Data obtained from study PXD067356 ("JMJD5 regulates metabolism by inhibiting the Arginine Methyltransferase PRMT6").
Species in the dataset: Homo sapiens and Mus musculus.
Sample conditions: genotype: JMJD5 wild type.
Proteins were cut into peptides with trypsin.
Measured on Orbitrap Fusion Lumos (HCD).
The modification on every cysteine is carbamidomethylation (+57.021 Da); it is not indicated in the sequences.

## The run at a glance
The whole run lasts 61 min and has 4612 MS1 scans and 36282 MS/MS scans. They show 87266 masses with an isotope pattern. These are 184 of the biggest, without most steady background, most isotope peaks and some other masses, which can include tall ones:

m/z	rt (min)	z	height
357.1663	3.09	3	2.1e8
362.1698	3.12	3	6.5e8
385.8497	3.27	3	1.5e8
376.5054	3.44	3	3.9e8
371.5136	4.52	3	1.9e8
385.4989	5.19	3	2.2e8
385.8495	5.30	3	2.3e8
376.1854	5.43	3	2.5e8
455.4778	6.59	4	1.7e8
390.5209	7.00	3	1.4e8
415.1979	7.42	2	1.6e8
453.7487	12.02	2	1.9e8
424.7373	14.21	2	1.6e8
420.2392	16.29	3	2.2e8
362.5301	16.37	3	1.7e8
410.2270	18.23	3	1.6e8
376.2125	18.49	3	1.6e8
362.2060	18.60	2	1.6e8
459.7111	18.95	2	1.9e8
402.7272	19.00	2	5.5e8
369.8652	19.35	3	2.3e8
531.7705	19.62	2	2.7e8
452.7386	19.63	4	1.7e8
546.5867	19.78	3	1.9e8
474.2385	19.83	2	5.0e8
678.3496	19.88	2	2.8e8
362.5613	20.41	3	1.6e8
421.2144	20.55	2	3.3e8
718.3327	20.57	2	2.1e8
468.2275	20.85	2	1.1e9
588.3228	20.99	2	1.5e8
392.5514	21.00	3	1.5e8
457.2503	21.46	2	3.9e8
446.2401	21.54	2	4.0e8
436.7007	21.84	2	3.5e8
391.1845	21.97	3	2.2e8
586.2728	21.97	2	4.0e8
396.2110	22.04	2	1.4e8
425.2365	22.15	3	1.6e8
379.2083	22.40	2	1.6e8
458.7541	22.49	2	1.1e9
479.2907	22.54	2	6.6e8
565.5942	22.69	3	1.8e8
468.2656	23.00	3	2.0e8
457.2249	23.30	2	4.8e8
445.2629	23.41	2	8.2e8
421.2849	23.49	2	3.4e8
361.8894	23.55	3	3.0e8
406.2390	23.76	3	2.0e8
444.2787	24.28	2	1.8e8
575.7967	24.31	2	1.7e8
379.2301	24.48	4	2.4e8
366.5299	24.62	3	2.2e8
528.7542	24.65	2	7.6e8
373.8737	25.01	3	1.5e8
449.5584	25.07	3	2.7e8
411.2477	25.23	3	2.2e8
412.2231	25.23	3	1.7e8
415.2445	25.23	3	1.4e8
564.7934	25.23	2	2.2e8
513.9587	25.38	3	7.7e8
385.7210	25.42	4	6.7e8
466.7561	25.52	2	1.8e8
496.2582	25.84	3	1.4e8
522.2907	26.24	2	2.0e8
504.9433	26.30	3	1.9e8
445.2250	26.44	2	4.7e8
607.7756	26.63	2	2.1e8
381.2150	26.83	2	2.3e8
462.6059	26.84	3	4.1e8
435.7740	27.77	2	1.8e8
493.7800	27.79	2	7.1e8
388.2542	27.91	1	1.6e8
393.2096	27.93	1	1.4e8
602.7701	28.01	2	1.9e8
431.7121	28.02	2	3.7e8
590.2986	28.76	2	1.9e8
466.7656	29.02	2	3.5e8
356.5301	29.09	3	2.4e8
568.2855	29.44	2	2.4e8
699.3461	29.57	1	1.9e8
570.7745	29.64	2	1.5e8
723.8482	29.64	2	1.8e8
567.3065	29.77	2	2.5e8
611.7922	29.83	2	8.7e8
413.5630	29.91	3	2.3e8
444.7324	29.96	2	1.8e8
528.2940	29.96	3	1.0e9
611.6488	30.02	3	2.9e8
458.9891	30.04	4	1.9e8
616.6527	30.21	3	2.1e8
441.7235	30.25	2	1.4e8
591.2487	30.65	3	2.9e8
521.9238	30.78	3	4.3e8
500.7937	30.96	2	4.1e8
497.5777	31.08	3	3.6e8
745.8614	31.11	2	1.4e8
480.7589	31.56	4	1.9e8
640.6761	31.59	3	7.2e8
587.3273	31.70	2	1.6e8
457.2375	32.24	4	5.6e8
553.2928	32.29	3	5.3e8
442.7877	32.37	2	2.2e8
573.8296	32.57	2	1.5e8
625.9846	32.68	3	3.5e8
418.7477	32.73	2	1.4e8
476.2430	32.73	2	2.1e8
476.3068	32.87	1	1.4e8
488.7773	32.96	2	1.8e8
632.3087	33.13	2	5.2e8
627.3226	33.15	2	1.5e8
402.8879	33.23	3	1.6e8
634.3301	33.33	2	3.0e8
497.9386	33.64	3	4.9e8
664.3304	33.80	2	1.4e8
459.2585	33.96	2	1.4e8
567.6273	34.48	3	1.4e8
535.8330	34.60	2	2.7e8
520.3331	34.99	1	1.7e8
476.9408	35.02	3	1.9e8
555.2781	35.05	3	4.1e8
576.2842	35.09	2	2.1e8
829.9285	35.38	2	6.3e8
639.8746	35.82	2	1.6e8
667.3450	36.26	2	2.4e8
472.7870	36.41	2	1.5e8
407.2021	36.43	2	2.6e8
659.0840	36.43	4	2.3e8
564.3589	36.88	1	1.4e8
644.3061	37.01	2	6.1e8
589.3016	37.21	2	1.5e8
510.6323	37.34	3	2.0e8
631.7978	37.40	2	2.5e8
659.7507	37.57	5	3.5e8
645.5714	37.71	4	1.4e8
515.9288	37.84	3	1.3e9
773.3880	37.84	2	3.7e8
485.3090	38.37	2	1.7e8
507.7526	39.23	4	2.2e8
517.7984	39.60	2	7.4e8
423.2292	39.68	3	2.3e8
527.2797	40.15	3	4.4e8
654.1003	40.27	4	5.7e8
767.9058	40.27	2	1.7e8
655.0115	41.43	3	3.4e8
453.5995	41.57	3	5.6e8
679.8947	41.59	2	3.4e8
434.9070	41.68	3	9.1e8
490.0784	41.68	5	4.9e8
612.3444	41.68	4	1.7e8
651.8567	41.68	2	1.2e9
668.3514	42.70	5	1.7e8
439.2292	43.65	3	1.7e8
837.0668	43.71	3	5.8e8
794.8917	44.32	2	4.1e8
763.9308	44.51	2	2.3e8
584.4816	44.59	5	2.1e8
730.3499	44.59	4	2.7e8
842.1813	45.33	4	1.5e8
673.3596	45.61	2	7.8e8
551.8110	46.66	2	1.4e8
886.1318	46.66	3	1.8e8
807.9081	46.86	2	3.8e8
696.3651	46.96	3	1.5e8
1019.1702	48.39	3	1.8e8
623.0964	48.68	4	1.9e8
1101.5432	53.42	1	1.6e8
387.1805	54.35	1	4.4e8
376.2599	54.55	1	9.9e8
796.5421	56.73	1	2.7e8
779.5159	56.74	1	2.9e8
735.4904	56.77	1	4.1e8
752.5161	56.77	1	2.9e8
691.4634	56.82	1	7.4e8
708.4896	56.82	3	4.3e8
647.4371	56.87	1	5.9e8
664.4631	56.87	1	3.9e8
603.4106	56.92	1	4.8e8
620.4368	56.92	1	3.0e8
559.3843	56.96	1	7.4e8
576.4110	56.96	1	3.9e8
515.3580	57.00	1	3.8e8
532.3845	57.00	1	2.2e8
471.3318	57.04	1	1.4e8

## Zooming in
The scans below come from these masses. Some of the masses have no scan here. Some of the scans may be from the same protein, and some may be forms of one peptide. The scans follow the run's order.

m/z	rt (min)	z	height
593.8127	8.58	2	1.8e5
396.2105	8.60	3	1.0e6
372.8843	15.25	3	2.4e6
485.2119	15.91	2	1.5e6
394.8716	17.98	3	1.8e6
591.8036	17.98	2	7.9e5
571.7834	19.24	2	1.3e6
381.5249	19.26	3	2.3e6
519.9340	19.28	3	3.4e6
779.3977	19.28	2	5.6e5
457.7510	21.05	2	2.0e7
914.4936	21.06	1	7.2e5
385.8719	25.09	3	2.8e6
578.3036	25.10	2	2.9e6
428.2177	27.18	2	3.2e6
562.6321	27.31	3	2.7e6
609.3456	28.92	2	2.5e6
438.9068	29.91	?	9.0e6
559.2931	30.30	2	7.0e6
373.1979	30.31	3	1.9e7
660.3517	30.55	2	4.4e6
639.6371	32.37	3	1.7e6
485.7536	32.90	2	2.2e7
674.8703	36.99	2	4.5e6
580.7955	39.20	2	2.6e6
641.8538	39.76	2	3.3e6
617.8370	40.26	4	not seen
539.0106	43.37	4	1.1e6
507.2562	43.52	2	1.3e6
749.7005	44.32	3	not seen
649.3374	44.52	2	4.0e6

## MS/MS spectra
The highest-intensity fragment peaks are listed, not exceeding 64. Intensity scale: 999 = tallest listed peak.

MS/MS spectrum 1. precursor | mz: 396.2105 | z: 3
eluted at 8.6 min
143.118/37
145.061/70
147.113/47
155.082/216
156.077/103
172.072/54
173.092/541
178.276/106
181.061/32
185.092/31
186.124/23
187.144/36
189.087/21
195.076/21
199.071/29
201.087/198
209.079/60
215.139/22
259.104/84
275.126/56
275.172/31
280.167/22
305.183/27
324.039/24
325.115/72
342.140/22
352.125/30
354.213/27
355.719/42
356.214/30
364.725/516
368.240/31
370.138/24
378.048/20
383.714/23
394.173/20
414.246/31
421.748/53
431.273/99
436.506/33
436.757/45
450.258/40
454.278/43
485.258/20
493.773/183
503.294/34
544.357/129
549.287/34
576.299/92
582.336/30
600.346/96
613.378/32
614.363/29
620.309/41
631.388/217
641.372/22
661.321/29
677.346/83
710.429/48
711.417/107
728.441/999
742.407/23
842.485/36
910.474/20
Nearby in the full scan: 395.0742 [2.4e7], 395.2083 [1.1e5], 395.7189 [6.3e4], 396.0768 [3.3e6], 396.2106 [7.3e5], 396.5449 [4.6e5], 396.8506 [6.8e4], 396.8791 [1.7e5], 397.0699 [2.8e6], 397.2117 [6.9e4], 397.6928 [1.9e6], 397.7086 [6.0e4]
Peak assignments: 147.113 y1 +K, 275.172 y2 +Q, 431.273 y3 +R, 544.357 y4 +I, 631.388 y5 +S, 728.441 y6 +P, 364.725 y6(2+), 842.485 y7 +N, 421.748 y7(2+), 450.258 y8(2+) +G, 493.773 y9(2+) +S, 201.087 b2 +AE, 414.246 y3-NH3, 613.378 y5-H2O, 614.363 y5-NH3, 710.429 y6-H2O, 711.417 y6-NH3, 355.719 y6-H2O(2+), 356.214 y6-NH3(2+), 485.258 y9-NH3(2+), 549.287 y10-H2O(2+), 173.092 a2, 145.061 int. SG, 172.072 int. GN, 185.092 int. PS, 259.104 int. SGN, 454.278 int. PSIR, 582.336 int. PSIRQ
Best match: AESGNPSIRQK - 0.99

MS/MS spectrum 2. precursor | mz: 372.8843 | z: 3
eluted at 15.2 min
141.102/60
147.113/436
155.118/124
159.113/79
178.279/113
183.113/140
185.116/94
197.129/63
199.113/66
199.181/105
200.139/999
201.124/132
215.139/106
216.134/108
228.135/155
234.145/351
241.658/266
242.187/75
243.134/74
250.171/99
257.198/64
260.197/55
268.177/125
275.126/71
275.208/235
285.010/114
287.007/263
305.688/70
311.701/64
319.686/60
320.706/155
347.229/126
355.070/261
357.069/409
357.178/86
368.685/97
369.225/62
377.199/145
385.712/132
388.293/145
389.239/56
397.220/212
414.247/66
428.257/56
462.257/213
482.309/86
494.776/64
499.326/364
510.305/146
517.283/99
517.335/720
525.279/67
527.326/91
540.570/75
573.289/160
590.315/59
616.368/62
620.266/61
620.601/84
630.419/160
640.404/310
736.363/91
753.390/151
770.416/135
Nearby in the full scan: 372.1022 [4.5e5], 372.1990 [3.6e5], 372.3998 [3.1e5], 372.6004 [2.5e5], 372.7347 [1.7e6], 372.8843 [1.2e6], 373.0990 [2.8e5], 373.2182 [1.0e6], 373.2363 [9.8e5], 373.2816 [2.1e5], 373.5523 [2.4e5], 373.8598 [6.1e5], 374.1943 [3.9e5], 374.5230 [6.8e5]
Peak assignments: 147.113 y1 +K, 234.145 y2 +S, 347.229 y3 +L, 462.257 y4 +D, 590.315 y5 +Q, 494.776 y8(2+) +REI, 414.247 b3 +KRE, 527.326 b4 +I, 770.416 b6 +QD, 385.712 b6(2+), 216.134 y2-H2O, 573.289 y5-NH3, 268.177 b2-NH3, 397.220 b3-NH3, 199.113 b3-NH3(2+), 510.305 b4-NH3, 319.686 b5-NH3(2+), 753.390 b6-NH3, 377.199 b6-NH3(2+), 357.178 int. IQD
Best match: KREIQDLSK - 0.99

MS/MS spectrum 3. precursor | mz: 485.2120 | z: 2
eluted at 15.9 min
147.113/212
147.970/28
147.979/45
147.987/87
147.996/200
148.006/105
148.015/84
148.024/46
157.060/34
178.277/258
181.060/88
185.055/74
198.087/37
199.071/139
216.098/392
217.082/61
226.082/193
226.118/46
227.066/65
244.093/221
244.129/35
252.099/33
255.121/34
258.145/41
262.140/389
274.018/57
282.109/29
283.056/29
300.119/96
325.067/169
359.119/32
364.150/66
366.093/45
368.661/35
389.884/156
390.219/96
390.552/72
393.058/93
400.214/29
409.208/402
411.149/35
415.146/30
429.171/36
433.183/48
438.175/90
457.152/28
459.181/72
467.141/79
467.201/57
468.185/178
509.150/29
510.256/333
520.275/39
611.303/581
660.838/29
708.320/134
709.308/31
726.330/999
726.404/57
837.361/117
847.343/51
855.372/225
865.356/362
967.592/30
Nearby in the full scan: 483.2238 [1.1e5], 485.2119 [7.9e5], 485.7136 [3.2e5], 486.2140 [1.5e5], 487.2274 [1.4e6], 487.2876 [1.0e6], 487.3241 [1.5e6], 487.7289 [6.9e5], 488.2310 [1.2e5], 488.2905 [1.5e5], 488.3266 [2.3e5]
Peak assignments: 147.113 y1 +K, 262.140 y2 +D, 409.208 y3 +F, 510.256 y4 +T, 611.303 y5 +T, 726.330 y6 +D, 855.372 y7 +E, 244.093 b2 +NE, 359.119 b3 +D, 244.129 y2-H2O, 708.320 y6-H2O, 709.308 y6-NH3, 837.361 y7-H2O, 226.082 b2-H2O, 227.066 b2-NH3, 216.098 a2, 199.071 int. DT-H2O, 217.082 int. DT, 364.150 int. TFD
Best match: NEDTTFDK - 0.99

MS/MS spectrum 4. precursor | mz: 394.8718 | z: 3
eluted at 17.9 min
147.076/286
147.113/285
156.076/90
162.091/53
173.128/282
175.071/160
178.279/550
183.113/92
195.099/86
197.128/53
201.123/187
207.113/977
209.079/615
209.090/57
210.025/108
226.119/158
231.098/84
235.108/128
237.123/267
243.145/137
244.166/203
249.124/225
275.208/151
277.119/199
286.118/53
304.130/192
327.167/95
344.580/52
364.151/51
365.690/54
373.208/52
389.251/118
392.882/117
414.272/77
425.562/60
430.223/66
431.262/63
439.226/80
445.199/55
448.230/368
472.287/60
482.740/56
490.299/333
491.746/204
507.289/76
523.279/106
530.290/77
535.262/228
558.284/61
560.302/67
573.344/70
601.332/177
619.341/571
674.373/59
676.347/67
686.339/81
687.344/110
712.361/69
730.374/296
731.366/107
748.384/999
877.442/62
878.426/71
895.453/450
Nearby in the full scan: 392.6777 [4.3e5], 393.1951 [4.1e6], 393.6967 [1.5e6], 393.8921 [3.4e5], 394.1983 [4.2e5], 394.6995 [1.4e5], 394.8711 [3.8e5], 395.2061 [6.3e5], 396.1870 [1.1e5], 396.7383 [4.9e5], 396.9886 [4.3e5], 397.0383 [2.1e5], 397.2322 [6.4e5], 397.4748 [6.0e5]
Peak assignments: 147.113 y1 +K, 275.208 y2 +K, 389.251 y3 +N, 490.299 y4 +T, 619.341 y5 +E, 748.384 y6 +E, 895.453 y7 +F, 448.230 y7(2+), 491.746 y8(2+) +S, 535.262 y9(2+) +S, 201.123 b2 +LS, 472.287 y4-H2O, 601.332 y5-H2O, 730.374 y6-H2O, 365.690 y6-H2O(2+), 877.442 y7-H2O, 878.426 y7-NH3, 439.226 y7-H2O(2+), 482.740 y8-H2O(2+), 183.113 b2-H2O, 173.128 a2, 147.076 int. SS-CO, 175.071 int. SS, 207.113 int. SF-CO, 231.098 int. ET, 235.108 int. SF, 243.145 int. NK, 249.124 int. FE-CO, 277.119 int. FE, 364.151 int. SFE
Best match: LSSFEETNKK - 0.99

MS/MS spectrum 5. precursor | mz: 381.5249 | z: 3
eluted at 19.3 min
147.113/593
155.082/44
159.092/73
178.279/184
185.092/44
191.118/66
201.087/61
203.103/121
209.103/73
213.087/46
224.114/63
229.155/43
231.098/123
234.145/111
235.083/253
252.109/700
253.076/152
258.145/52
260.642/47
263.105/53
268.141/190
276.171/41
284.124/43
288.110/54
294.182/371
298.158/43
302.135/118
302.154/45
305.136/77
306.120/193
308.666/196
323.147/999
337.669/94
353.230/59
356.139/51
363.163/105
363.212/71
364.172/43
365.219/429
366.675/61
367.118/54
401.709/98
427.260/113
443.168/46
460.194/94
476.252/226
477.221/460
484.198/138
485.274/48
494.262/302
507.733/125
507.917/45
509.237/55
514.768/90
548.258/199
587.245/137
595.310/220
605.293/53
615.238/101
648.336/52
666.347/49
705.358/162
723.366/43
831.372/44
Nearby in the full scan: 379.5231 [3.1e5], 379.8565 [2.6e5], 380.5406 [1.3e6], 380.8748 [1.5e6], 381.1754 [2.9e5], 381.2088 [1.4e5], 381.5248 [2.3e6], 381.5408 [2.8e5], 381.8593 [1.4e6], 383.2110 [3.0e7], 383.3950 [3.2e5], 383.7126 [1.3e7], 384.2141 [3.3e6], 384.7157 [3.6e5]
Peak assignments: 147.113 y1 +K, 294.182 y2 +F, 365.219 y3 +A, 494.262 y4 +E, 595.310 y5 +T, 298.158 y5(2+), 666.347 y6 +A, 723.366 y7 +G, 252.109 b2 +NH, 323.147 b3 +A, 477.221 b5 +PG, 548.258 b6 +A, 276.171 y2-H2O, 476.252 y4-H2O, 648.336 y6-H2O, 705.358 y7-H2O, 401.709 y8-H2O(2+), 235.083 b2-NH3, 305.136 b3-H2O, 306.120 b3-NH3, 460.194 b5-NH3, 831.372 b9-H2O, 224.114 a2, 155.082 int. PG, 201.087 int. EA, 203.103 int. TE-CO, 209.103 int. HA, 213.087 int. TE-H2O, 231.098 int. TE, 284.124 int. ATE-H2O, 302.135 int. ATE
Best match: NHAPGATEAFK - 0.99

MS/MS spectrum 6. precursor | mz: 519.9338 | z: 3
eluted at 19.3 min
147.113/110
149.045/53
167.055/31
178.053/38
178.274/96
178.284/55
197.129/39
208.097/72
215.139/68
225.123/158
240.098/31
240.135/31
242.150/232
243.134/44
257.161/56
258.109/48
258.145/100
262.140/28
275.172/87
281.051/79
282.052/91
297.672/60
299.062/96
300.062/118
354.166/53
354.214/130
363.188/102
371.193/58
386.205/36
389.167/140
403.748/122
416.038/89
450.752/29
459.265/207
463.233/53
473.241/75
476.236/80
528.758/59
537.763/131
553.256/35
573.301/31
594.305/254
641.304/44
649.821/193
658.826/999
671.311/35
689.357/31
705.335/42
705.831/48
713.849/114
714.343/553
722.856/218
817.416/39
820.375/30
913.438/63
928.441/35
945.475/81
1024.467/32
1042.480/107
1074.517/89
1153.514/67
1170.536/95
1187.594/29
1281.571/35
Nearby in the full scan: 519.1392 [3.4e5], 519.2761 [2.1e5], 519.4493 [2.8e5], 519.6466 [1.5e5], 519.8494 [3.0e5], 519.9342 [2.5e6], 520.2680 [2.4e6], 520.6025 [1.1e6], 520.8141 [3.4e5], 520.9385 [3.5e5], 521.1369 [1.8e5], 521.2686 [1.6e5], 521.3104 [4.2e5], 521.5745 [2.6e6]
Peak assignments: 147.113 y1 +K, 275.172 y2 +Q, 689.357 y5 +REE, 817.416 y6 +Q, 945.475 y7 +Q, 473.241 y7(2+), 1074.517 y8 +E, 537.763 y8(2+), 1187.594 y9 +L, 594.305 y9(2+), 658.826 y10(2+) +E, 722.856 y11(2+) +Q, 242.150 b2 +LQ, 371.193 b3 +E, 257.161 y2-H2O, 258.145 y2-NH3, 386.205 y3-H2O, 928.441 y7-NH3, 528.758 y8-H2O(2+), 649.821 y10-H2O(2+), 713.849 y11-H2O(2+), 714.343 y11-NH3(2+), 225.123 b2-NH3, 354.166 b3-NH3, 215.139 int. EL-CO, 240.098 int. QE-H2O, 243.134 int. EL, 258.109 int. QE
Best match: LQELEQQREEQK - 0.99

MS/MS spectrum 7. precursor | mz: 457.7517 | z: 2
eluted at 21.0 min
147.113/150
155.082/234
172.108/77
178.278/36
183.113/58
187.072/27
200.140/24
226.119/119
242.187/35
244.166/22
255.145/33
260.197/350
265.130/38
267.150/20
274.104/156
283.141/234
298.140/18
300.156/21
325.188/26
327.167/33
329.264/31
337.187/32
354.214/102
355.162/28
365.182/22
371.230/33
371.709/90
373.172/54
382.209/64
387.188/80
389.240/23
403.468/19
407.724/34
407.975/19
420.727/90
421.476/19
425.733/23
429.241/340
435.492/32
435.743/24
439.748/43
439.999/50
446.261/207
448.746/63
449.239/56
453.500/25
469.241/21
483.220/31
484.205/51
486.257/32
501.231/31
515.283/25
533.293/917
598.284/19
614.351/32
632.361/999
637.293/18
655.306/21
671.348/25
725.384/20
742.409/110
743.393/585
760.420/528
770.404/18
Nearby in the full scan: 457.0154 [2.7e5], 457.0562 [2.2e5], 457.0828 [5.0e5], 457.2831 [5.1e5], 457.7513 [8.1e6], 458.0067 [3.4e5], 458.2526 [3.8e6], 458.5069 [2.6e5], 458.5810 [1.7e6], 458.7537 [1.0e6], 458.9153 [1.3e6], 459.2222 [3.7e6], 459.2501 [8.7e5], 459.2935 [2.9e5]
Peak assignments: 147.113 y1 +K, 260.197 y2 +L, 389.240 y3 +E, 446.261 y4 +G, 533.293 y5 +S, 267.150 y5(2+), 632.361 y6 +V, 760.420 y7 +Q, 429.241 y8(2+) +P, 155.082 b2 +GP, 283.141 b3 +Q, 382.209 b4 +V, 469.241 b5 +S, 655.306 b7 +GE, 242.187 y2-H2O, 371.230 y3-H2O, 515.283 y5-H2O, 614.351 y6-H2O, 742.409 y7-H2O, 743.393 y7-NH3, 371.709 y7-H2O(2+), 420.727 y8-NH3(2+), 265.130 b3-H2O, 365.182 b4-NH3, 637.293 b7-H2O, 255.145 a3, 354.214 a4, 448.746 precursor-H2O(2+), 449.239 precursor-NH3(2+), 187.072 int. GE, 226.119 int. PQ, 274.104 int. SGE, 300.156 int. GEL, 325.188 int. PQV, 373.172 int. VSGE, 387.188 int. SGEL, 598.284 int. PQVSGE
Best match: GPQVSGELK - 0.99

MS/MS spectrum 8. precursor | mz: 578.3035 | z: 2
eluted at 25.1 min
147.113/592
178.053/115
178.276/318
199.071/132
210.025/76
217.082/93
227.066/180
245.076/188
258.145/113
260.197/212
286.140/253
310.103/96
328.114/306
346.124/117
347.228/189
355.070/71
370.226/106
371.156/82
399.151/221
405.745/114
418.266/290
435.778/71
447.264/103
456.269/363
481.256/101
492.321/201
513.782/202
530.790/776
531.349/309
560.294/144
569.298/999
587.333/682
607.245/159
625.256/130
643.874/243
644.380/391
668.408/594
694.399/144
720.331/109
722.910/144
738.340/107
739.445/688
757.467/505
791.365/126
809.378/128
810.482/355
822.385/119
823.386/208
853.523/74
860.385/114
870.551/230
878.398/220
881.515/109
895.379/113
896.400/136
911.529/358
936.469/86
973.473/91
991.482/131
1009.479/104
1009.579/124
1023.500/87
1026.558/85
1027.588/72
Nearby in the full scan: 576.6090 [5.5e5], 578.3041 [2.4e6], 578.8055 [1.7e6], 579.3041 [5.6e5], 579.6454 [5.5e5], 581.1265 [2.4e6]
Peak assignments: 147.113 y1 +K, 260.197 y2 +L, 347.228 y3 +S, 418.266 y4 +A, 531.349 y5 +I, 668.408 y6 +H, 739.445 y7 +A, 370.226 y7(2+), 810.482 y8 +A, 405.745 y8(2+), 911.529 y9 +T, 456.269 y9(2+), 1026.558 y10 +D, 513.782 y10(2+), 245.076 b2 +ED, 346.124 b3 +T, 625.256 b6 +AAH, 738.340 b7 +I, 809.378 b8 +A, 447.264 y9-H2O(2+), 227.066 b2-H2O, 328.114 b3-H2O, 399.151 b4-H2O, 607.245 b6-H2O, 720.331 b7-H2O, 791.365 b8-H2O, 878.398 b9-H2O, 991.482 b10-H2O, 217.082 a2, 569.298 precursor-H2O(2+)
Best match: EDTAAHIASLK - 0.99

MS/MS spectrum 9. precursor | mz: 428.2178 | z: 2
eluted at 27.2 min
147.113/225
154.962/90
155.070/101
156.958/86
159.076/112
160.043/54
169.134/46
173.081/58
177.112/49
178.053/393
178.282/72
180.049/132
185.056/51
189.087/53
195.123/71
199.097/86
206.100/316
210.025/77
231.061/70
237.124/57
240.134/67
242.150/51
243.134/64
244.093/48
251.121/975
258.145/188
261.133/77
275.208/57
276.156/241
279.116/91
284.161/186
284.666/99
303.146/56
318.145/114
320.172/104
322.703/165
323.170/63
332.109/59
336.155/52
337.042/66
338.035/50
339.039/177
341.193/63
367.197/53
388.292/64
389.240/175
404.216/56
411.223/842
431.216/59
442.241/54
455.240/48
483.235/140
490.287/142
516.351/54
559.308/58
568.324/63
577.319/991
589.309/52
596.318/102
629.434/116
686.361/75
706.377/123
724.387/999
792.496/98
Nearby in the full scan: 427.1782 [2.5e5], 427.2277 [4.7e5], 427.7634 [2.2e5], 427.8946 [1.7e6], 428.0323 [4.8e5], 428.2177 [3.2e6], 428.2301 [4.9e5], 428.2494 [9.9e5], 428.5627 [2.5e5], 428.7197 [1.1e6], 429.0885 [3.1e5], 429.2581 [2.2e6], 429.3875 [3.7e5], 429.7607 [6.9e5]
Peak assignments: 147.113 y1 +K, 276.156 y2 +E, 389.240 y3 +L, 490.287 y4 +T, 577.319 y5 +S, 724.387 y6 +F, 279.116 b2 +MF, 258.145 y2-H2O, 559.308 y5-H2O, 706.377 y6-H2O, 251.121 a2, 189.087 int. ST, 243.134 int. LE, 318.145 int. FST-H2O, 336.155 int. FST, 431.216 int. STLE
Best match: MFSTLEK - 0.99

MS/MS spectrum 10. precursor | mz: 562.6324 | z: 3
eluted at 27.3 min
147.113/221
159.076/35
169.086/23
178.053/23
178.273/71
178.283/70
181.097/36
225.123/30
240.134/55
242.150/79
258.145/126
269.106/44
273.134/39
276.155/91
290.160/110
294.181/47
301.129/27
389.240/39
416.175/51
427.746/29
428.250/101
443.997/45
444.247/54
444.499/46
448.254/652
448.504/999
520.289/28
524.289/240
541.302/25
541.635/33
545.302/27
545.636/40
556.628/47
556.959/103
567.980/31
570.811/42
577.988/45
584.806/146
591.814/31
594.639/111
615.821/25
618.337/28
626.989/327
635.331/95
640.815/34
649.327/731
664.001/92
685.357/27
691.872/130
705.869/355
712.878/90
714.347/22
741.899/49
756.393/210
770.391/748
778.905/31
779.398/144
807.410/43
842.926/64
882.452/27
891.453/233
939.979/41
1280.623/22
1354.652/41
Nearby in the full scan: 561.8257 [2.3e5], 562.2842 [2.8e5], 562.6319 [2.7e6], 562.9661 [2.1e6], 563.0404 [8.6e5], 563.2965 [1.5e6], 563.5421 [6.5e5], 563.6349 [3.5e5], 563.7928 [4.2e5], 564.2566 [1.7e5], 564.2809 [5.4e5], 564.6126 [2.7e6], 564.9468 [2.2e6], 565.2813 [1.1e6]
Peak assignments: 147.113 y1 +K, 276.155 y2 +E, 389.240 y3 +I, 615.821 y10(2+), 524.289 y13(3+) +ALR, 427.746 b7(2+), 520.289 b9(2+) +AN, 584.806 b10(2+) +E, 649.327 b11(2+) +E, 705.869 b12(2+) +I, 770.391 b13(2+) +E, 258.145 y2-H2O, 685.357 y11-NH3(2+), 741.899 y12-NH3(2+), 1280.623 b11-NH3, 640.815 b11-NH3(2+), 159.076 a2, 556.628 precursor-H2O(3+), 556.959 precursor-NH3(3+)
Best match: DALRLREANEEIEK - 0.99

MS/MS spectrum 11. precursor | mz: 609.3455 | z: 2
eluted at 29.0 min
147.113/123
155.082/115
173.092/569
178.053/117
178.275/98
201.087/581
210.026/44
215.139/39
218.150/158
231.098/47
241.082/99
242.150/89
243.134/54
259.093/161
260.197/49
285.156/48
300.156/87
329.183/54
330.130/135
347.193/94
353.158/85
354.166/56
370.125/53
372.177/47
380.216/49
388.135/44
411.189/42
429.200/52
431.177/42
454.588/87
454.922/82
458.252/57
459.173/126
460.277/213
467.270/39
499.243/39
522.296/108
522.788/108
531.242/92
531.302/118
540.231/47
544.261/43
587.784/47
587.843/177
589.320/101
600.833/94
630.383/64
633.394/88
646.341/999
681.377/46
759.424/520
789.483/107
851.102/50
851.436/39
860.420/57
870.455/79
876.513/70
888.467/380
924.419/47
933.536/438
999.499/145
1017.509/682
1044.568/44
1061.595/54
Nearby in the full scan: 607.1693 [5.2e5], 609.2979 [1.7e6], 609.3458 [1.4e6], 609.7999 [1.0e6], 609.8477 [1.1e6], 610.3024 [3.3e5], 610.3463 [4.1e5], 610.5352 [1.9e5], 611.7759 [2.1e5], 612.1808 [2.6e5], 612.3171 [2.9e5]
Peak assignments: 147.113 y1 +K, 633.394 y6, 789.483 y8 +GV, 876.513 y9 +S, 933.536 y10 +G, 467.270 y10(2+), 1061.595 y11 +Q, 531.302 y11(2+), 285.156 b2 +[Carbamyl]-LQ, 1044.568 y11-NH3, 522.296 y11-H2O(2+), 522.788 y11-NH3(2+), 600.833 precursor-NH3(2+)
Best match: [Carbamyl]-LQGSGVSLASKK - 0.85

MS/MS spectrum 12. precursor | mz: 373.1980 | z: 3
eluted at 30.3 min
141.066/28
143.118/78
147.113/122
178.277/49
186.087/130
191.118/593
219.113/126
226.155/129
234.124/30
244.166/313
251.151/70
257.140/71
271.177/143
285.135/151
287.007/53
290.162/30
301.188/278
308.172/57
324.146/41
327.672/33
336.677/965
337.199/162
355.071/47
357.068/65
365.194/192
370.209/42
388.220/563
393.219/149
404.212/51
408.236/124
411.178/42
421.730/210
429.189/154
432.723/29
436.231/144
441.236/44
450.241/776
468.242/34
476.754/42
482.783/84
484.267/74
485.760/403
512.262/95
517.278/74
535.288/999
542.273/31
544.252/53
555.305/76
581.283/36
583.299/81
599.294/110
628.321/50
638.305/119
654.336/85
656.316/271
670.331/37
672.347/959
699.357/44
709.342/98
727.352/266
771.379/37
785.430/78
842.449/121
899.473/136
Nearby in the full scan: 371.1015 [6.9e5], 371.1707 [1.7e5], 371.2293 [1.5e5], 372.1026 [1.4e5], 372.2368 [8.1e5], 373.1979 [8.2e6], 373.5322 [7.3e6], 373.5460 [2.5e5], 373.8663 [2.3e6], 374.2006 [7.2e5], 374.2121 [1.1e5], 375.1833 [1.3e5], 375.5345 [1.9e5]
Peak assignments: 147.113 y1 +K, 244.166 y2 +P, 301.188 y3 +G, 388.220 y4 +S, 535.288 y5 +F, 672.347 y6 +H, 336.677 y6(2+), 785.430 y7 +L, 393.219 y7(2+), 842.449 y8 +G, 421.730 y8(2+), 899.473 y9 +G, 450.241 y9(2+), 485.760 y10(2+) +A, 219.113 b2 +FA, 583.299 b6, 226.155 y2-H2O, 370.209 y4-H2O, 517.278 y5-H2O, 654.336 y6-H2O, 327.672 y6-H2O(2+), 441.236 y9-H2O(2+), 476.754 y10-H2O(2+), 191.118 a2, 555.305 a6, 186.087 int. AGG, 251.151 int. LH, 257.140 int. HF-CO, 285.135 int. HF, 308.172 int. GLH, 365.194 int. GGLH, 429.189 int. HFSG
Best match: FAGGLHFSGPK - 0.99

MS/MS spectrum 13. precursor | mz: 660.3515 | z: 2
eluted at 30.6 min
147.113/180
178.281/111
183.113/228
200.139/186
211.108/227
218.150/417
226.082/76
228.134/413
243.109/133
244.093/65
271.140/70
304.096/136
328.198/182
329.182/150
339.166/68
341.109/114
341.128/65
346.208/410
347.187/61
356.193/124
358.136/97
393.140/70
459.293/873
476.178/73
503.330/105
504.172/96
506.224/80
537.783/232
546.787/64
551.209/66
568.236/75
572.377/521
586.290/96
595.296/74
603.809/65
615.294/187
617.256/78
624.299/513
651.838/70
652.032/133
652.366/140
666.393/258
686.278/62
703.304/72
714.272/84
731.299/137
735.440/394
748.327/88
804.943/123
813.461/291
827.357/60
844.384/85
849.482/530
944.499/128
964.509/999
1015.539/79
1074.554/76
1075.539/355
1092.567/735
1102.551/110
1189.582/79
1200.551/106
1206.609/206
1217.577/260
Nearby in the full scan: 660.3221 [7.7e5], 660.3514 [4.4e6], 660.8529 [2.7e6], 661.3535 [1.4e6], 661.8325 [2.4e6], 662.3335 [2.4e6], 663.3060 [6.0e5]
Peak assignments: 147.113 y1 +K, 218.150 y2 +A, 346.208 y3 +Q, 459.293 y4 +L, 572.377 y5 +I, 735.440 y6 +Y, 849.482 y7 +N, 964.509 y8 +D, 1092.567 y9 +Q, 546.787 y9(2+), 1206.609 y10 +N, 603.809 y10(2+), 228.134 b2 +LN, 356.193 b3 +Q, 748.327 b6 +DNY, 1102.551 b9 +ILQ, 329.182 y3-NH3, 1074.554 y9-H2O, 1075.539 y9-NH3, 537.783 y9-H2O(2+), 1189.582 y10-NH3, 595.296 y10-NH3(2+), 211.108 b2-NH3, 339.166 b3-NH3, 568.236 b5-NH3, 731.299 b6-NH3, 844.384 b7-NH3, 200.139 a2, 328.198 a3, 651.838 precursor-NH3(2+), 243.109 int. NQ, 244.093 int. QD, 358.136 int. NQD, 393.140 int. DNY, 506.224 int. DNYI
Best match: LNQDNYILQAK - 0.99

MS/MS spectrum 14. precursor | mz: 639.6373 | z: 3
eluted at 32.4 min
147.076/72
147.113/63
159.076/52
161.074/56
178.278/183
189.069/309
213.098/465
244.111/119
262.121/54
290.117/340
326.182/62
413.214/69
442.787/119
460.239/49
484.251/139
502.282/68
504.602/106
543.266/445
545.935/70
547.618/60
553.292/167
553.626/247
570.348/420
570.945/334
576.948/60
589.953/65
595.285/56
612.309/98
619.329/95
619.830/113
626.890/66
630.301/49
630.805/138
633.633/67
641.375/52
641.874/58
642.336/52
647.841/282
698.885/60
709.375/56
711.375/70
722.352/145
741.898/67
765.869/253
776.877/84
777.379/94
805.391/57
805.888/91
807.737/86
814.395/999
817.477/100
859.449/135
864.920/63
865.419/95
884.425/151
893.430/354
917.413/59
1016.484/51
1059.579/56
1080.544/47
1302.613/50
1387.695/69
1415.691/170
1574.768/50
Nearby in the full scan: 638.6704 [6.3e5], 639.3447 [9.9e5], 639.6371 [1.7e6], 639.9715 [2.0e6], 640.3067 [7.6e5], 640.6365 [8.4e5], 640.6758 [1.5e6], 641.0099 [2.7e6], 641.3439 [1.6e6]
Peak assignments: 213.098 y2 +HG, 326.182 y3 +L, 413.214 y4 +S, 484.251 y5 +A, 612.309 y6 +Q, 711.375 y7 +V, 642.336 y12(2+), 722.352 y13(2+) +C, 765.869 y14(2+) +S, 814.395 y15(2+) +P, 543.266 y15(3+), 864.920 y16(2+) +T, 576.948 y16(3+), 893.430 y17(2+) +G, 189.069 b2 +MG, 290.117 b3 +T, 595.285 y6-NH3, 805.391 y15-H2O(2+), 805.888 y15-NH3(2+), 884.425 y17-H2O(2+), 161.074 a2, 262.121 a3, 633.633 precursor-H2O(3+), 159.076 int. GT, 865.419 y16(2+) M+1
Best match: MGTPSCSRLSEVQASLHG - 0.99

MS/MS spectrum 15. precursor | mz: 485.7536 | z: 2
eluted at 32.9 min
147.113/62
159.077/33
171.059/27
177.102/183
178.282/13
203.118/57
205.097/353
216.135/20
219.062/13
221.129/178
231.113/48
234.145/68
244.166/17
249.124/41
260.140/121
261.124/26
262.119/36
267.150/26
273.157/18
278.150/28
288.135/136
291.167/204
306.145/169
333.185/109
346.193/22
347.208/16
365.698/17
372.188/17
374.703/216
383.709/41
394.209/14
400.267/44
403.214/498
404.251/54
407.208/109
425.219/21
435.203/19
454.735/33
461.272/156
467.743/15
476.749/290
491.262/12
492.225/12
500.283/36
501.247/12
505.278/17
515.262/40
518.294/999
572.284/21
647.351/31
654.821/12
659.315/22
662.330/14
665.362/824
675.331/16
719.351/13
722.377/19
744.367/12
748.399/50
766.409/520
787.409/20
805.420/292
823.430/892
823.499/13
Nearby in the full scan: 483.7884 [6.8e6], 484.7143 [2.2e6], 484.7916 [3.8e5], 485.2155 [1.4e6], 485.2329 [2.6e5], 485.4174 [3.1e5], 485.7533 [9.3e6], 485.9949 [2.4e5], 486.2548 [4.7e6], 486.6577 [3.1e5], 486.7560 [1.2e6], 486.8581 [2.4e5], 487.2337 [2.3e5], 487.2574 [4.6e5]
Peak assignments: 147.113 y1 +K, 234.145 y2 +S, 291.167 y3 +G, 404.251 y4 +L, 461.272 y5 +G, 518.294 y6 +G, 665.362 y7 +F, 333.185 y7(2+), 766.409 y8 +T, 383.709 y8(2+), 823.430 y9 +G, 205.097 b2 +FG, 306.145 b3 +T, 216.135 y2-H2O, 273.157 y3-H2O, 500.283 y6-H2O, 647.351 y7-H2O, 748.399 y8-H2O, 374.703 y8-H2O(2+), 805.420 y9-H2O, 403.214 y9-H2O(2+), 288.135 b3-H2O, 435.203 b4-H2O, 492.225 b5-H2O, 662.330 b7-H2O, 719.351 b8-H2O, 177.102 a2, 278.150 a3, 476.749 precursor-H2O(2+), 159.077 int. GT, 221.129 int. TF-CO, 231.113 int. TF-H2O, 249.124 int. TF, 262.119 int. FGG
Best match: FGTFGGLGSK - 0.99

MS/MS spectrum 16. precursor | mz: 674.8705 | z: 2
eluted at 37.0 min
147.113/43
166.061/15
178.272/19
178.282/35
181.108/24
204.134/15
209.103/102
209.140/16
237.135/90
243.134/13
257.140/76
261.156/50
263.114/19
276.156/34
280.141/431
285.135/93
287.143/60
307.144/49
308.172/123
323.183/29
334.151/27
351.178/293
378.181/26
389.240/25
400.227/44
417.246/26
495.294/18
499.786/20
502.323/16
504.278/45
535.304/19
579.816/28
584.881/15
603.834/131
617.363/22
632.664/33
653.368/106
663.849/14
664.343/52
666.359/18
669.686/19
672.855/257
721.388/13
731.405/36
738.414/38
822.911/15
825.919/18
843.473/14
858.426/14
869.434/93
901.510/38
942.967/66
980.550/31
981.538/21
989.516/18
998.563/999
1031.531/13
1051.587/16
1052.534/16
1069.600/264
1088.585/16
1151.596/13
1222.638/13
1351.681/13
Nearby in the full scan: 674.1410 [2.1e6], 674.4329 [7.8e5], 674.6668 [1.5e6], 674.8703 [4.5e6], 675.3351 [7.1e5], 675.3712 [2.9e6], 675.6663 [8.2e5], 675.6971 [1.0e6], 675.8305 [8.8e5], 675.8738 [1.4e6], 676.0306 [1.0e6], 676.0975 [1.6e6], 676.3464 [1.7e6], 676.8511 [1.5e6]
Peak assignments: 147.113 y1 +K, 204.134 y2 +G, 261.156 y3 +G, 417.246 y5 +GV, 504.278 y6 +S, 617.363 y7 +L, 731.405 y8 +N, 901.510 y10 +GL, 998.563 y11 +P, 499.786 y11(2+), 1069.600 y12 +A, 535.304 y12(2+), 603.834 y13(2+) +H, 280.141 b2 +[Carbamyl]-VH, 351.178 b3 +A, 989.516 b10, 1088.585 b11 +V, 980.550 y11-H2O, 981.538 y11-NH3, 1051.587 y12-H2O, 323.183 a3, 666.359 precursor-NH3(2+), 181.108 int. HA-CO, 209.103 int. HA, 495.294 int. PGLNL
Best match: [Carbamyl]-VHAPGLNLSGVGGK - 0.85

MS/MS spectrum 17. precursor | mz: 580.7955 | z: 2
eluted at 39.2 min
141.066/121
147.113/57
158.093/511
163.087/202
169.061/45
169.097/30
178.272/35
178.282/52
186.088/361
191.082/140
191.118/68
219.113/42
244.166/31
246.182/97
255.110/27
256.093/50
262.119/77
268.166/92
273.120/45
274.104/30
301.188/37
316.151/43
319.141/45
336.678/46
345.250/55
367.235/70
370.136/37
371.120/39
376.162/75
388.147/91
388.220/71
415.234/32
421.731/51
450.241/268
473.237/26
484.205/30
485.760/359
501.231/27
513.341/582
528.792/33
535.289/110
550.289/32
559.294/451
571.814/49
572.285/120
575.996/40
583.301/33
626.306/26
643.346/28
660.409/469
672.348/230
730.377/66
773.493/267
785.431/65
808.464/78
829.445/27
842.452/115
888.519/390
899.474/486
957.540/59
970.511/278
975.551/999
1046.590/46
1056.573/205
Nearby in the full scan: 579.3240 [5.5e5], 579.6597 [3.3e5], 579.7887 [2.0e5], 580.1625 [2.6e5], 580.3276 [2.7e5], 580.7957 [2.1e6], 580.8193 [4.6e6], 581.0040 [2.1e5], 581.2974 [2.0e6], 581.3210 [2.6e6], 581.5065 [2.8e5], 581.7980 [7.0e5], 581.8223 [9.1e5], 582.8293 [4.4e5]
Against scan 12, this peptide measures about 43.00 Da heavier. Recurring here: that scan's y6, y6(2+), y7, y8, y8(2+), y9, y9(2+) and y10(2+). Moved by the same mass: scan 12's b2 to 262.119, b6 to 626.306.
Peak assignments: 147.113 y1 +K, 244.166 y2 +P, 301.188 y3 +G, 388.220 y4 +S, 535.289 y5 +F, 672.348 y6 +H, 336.678 y6(2+), 785.431 y7 +L, 842.452 y8 +G, 421.731 y8(2+), 899.474 y9 +G, 450.241 y9(2+), 970.511 y10 +A, 485.760 y10(2+), 191.082 b1 +[Carbamyl]-F, 262.119 b2 +A, 319.141 b3 +G, 376.162 b4 +G, 626.306 b6 +LH, 163.087 a1, 572.285 precursor-NH3(2+), 186.088 int. AGG
Best match: [Carbamyl]-FAGGLHFSGPK - 0.85

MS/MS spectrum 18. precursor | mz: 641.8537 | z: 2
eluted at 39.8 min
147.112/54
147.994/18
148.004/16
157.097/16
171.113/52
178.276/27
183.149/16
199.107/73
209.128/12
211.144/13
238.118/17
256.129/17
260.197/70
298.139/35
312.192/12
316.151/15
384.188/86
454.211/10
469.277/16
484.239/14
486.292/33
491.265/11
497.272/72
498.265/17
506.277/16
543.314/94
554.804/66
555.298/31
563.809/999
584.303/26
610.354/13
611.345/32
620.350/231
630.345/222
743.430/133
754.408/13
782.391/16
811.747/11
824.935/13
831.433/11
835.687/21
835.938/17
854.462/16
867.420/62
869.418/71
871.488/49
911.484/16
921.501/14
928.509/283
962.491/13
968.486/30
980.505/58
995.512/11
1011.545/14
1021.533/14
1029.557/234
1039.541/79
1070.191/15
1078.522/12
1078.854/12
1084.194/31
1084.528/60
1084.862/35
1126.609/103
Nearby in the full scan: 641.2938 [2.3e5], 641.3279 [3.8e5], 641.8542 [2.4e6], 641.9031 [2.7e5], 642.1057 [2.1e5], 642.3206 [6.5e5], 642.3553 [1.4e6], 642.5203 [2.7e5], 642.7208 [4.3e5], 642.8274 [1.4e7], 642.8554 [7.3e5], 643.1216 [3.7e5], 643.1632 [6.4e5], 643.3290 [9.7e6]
Peak assignments: 147.112 y1 +K, 260.197 y2 +I, 486.292 y4 +PE, 543.314 y5 +G, 630.345 y6 +S, 743.430 y7 +I, 871.488 y8 +Q, 928.509 y9 +G, 1029.557 y10 +T, 1126.609 y11 +P, 563.809 y11(2+), 157.097 b1 +[Carbamyl]-L, 854.462 y8-NH3, 911.484 y9-NH3, 1011.545 y10-H2O, 506.277 y10-H2O(2+), 554.804 y11-H2O(2+), 555.298 y11-NH3(2+), 171.113 int. PT-CO, 199.107 int. PT, 238.118 int. PTG-H2O, 256.129 int. PTG, 384.188 int. PTGQ, 497.272 int. PTGQI, 584.303 int. PTGQIS
Best match: [Carbamyl]-LPTGQISGPEIK - 0.90

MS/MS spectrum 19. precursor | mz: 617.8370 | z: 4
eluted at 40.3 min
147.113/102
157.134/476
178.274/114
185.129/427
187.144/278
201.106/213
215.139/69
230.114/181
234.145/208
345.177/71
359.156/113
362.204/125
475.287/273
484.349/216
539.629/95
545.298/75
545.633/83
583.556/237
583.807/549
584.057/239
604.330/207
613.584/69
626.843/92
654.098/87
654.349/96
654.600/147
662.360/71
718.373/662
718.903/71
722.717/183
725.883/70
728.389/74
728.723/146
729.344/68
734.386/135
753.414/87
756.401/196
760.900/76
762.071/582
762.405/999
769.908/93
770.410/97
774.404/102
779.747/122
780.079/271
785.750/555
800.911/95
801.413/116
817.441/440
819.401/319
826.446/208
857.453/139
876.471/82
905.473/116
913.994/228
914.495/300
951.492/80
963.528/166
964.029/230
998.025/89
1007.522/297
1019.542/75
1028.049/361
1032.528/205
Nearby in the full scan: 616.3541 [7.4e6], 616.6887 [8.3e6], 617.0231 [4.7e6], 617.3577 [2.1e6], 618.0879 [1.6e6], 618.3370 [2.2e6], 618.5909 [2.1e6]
Peak assignments: 147.113 y1 +K, 234.145 y2 +S, 362.204 y3 +Q, 475.287 y4 +L, 604.330 y5 +E, 718.373 y6 +N, 817.441 y7 +V, 1032.528 y9 +SQ, 800.911 y13(2+), 857.453 y14(2+) +I, 913.994 y15(2+) +L, 963.528 y16(2+) +V, 1028.049 y17(2+) +E, 728.389 y18(3+) +Q, 762.071 y19(3+) +T, 785.750 y20(3+) +A, 185.129 b2 +IA, 718.903 b12(2+), 826.446 b14(2+) +SQ, 345.177 y3-NH3, 905.473 y15-NH3(2+), 1019.542 y17-NH3(2+), 753.414 b13-H2O(2+), 157.134 a2, 613.584 precursor-NH3(4+), 230.114 int. TQ, 359.156 int. TQE, 728.723 y18(3+) M+1, 762.405 y19(3+) M+1, 801.413 y13(2+) M+1, 914.495 y15(2+) M+1, 964.029 y16(2+) M+1
Best match: IATQEVLIRHFQSQVNELQSK - 0.99

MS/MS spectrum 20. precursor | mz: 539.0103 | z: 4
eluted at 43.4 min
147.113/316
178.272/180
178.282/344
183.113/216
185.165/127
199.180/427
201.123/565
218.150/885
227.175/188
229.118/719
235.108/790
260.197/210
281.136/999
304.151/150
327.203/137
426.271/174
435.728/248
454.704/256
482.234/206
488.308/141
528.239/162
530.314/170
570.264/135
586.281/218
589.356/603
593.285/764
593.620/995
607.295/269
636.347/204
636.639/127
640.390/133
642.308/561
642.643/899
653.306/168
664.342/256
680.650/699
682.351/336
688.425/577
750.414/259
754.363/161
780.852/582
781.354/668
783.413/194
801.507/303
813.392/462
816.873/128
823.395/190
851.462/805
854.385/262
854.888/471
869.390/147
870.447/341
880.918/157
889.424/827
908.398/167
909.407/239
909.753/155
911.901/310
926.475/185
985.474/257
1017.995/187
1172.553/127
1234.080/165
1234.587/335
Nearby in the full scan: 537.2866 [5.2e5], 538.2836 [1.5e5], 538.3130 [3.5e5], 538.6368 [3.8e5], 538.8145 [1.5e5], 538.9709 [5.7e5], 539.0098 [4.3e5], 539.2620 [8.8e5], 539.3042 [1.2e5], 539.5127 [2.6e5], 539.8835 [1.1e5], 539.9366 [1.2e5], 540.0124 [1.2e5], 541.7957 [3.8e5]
Peak assignments: 147.113 y1 +K, 218.150 y2 +A, 636.347 y5 +FRD, 783.413 y6 +F, 870.447 y7 +S, 435.728 y7(2+), 985.474 y8 +D, 586.281 y9(2+) +W, 889.424 y14(2+), 593.285 y14(3+), 642.308 y15(3+) +F, 680.650 y16(3+) +D, 229.118 b2 +ID, 880.918 y14-NH3(2+), 201.123 a2, 607.295 int. PTRHD, 593.620 y14(3+) M+1, 642.643 y15(3+) M+1
Best match: IDFPTRHDWDSFFRDAK - 0.99

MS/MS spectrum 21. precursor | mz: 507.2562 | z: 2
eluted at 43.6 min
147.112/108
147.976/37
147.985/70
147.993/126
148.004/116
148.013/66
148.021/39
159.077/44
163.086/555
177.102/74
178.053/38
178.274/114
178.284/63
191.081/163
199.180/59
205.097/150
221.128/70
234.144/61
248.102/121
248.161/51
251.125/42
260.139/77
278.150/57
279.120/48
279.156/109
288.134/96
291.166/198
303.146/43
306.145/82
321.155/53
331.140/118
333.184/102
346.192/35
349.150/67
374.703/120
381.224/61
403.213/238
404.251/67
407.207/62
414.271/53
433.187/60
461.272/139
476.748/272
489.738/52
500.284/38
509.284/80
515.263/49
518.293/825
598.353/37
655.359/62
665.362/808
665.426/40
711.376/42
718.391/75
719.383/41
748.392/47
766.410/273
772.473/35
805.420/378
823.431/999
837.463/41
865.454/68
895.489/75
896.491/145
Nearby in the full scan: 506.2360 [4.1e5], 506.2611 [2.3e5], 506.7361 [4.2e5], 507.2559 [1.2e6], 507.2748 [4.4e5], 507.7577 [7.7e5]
Relative to scan 15, this peptide measures about 43.01 Da heavier. Recurring here: that scan's y3, y4, y5, y6, y7, y7(2+), y8 and y9. Moved by the same mass: that scan's b2 to 248.102, b3 to 349.150.
Peak assignments: 147.112 y1 +K, 234.144 y2 +S, 291.166 y3 +G, 404.251 y4 +L, 461.272 y5 +G, 518.293 y6 +G, 665.362 y7 +F, 333.184 y7(2+), 766.410 y8 +T, 823.431 y9 +G, 191.081 b1 +[Carbamyl]-F, 248.102 b2 +G, 349.150 b3 +T, 500.284 y6-H2O, 748.392 y8-H2O, 374.703 y8-H2O(2+), 805.420 y9-H2O, 403.213 y9-H2O(2+), 331.140 b3-H2O, 163.086 a1, 321.155 a3, 159.077 int. GT, 177.102 int. FG-CO, 205.097 int. FG, 288.134 int. GTF-H2O, 306.145 int. GTF
Best match: [Carbamyl]-FGTFGGLGSK - 0.90

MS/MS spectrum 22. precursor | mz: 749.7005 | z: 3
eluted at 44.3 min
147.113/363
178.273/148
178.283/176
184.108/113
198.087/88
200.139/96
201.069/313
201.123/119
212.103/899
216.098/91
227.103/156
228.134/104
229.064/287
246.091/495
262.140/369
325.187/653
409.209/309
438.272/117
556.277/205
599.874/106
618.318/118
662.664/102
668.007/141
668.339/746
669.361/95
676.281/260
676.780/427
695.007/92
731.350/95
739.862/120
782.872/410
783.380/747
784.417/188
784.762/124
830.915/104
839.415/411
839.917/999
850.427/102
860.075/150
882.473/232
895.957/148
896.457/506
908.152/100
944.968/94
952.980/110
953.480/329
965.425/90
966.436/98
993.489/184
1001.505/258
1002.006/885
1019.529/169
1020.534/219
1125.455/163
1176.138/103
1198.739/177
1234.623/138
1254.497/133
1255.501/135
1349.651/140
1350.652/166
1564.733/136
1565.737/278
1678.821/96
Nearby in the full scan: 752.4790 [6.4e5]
Peak assignments: 147.113 y1 +K, 262.140 y2 +D, 409.209 y3 +F, 556.277 y4 +F, 669.361 y5 +L, 882.473 y7 +VN, 1019.529 y8 +H, 1234.623 y10 +SQ, 1349.651 y11 +D, 1564.733 y13 +SQ, 782.872 y13(2+), 839.415 y14(2+) +L, 895.957 y15(2+) +I, 952.980 y16(2+) +N, 1001.505 y17(2+) +P, 668.007 y17(3+), 246.091 b2 +MN, 993.489 b17(2+), 229.064 b2-NH3, 325.187 int. PNI, 438.272 int. PNIL, 783.380 y13(2+) M+1, 1350.652 y11 M+1
Best match: MNPNILSQDSQHVNLFFDK - 0.99

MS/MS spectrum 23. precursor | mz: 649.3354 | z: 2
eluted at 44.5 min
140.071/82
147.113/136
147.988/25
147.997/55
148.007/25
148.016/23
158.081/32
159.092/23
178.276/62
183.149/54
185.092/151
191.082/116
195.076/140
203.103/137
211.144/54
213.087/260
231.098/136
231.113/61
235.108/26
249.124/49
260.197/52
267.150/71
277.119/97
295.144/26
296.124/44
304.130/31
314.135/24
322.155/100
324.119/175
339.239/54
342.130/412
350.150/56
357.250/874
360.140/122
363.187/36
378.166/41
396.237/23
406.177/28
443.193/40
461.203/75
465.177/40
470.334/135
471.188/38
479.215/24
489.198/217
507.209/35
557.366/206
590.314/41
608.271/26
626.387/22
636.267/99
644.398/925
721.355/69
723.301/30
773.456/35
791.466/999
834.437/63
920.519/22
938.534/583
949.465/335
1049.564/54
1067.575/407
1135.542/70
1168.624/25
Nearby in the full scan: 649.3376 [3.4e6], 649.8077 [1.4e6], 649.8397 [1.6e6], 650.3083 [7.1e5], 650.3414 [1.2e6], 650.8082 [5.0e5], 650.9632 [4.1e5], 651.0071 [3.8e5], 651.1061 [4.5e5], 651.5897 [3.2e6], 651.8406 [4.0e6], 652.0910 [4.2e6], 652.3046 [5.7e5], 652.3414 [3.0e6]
Peak assignments: 147.113 y1 +K, 260.197 y2 +L, 357.250 y3 +P, 470.334 y4 +L, 557.366 y5 +S, 644.398 y6 +S, 791.466 y7 +F, 396.237 y7(2+), 938.534 y8 +F, 1067.575 y9 +E, 1168.624 y10 +T, 231.098 b2 +ET, 360.140 b3 +E, 507.209 b4 +F, 339.239 y3-H2O, 626.387 y6-H2O, 773.456 y7-H2O, 920.519 y8-H2O, 1049.564 y9-H2O, 213.087 b2-H2O, 342.130 b3-H2O, 489.198 b4-H2O, 636.267 b5-H2O, 723.301 b6-H2O, 203.103 a2, 479.215 a4, 183.149 int. LP-CO, 211.144 int. LP, 235.108 int. FS, 249.124 int. EF-CO, 267.150 int. FF-CO, 277.119 int. EF, 295.144 int. FF, 378.166 int. TEF
Best match: ETEFFSSLPLK - 0.99

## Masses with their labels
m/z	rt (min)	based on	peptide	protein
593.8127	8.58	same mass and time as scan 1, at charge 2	AESGNPSIRQK	CEP162
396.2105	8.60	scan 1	AESGNPSIRQK	CEP162
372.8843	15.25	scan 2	KREIQDLSK	CEP162
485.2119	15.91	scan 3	NEDTTFDK	AQR
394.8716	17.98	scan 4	LSSFEETNKK	CEP162
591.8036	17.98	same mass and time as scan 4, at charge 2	LSSFEETNKK	CEP162
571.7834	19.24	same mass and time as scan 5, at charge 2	NHAPGATEAFK	DNAJB12
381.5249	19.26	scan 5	NHAPGATEAFK	DNAJB12
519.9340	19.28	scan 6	LQELEQQREEQK	AKAP17A
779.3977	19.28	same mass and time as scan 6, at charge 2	LQELEQQREEQK	AKAP17A
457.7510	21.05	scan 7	GPQVSGELK	AHNAK
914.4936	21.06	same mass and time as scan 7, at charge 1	GPQVSGELK	AHNAK
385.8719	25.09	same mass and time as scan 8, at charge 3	EDTAAHIASLK	CEP162
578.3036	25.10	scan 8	EDTAAHIASLK	CEP162
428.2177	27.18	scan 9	MFSTLEK	CEP162
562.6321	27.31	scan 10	DALRLREANEEIEK	CEP162
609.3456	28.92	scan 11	[Carbamyl]-LQGSGVSLASKK	AHNAK
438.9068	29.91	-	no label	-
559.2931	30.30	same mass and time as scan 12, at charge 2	FAGGLHFSGPK	AHNAK
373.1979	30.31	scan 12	FAGGLHFSGPK	AHNAK
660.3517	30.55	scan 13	LNQDNYILQAK	CEP162
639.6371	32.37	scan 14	MGTPSCSRLSEVQASLHG	DNAJB12
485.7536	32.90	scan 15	FGTFGGLGSK	AHNAK
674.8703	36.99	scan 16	[Carbamyl]-VHAPGLNLSGVGGK	AHNAK
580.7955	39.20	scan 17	[Carbamyl]-FAGGLHFSGPK	AHNAK
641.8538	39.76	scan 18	[Carbamyl]-LPTGQISGPEIK	AHNAK
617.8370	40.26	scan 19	IATQEVLIRHFQSQVNELQSK	CEP162
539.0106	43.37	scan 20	IDFPTRHDWDSFFRDAK	AKAP17A
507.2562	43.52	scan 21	[Carbamyl]-FGTFGGLGSK	AHNAK
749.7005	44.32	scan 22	MNPNILSQDSQHVNLFFDK	CEP162
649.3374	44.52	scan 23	ETEFFSSLPLK	CEP162

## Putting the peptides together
- Scans 1, 2, 4, 8, 9, 10, 13, 19, 22 and 23: 10 peptides of Centrosomal protein of 162 kDa (CEP162, Q5TB80). These scans cover residues 379-408, 524-530, 665-685, 875-888, 898-908, 1098-1106, 1213-1223 and 1253-1273 of its 1403 residues.
- Scans 5 and 14: 2 peptides of DnaJ homolog subfamily B member 12 (DNAJB12, Q9NXW2). These scans cover residues 142-152 and 358-375 of its 375 residues.
- Scans 6 and 20: 2 peptides of A-kinase anchor protein 17A (AKAP17A, Q02040). These scans cover residues 119-135 and 278-289 of its 695 residues.
- Scans 7, 11, 12, 15, 16, 17, 18 and 21: 6 peptides of Neuroblast differentiation-associated protein AHNAK (AHNAK, Q09666). These scans cover residues 5324-5337, 5426-5434, 5513-5524, 5613-5623, 5822-5831 and 5848-5859 of its 5890 residues.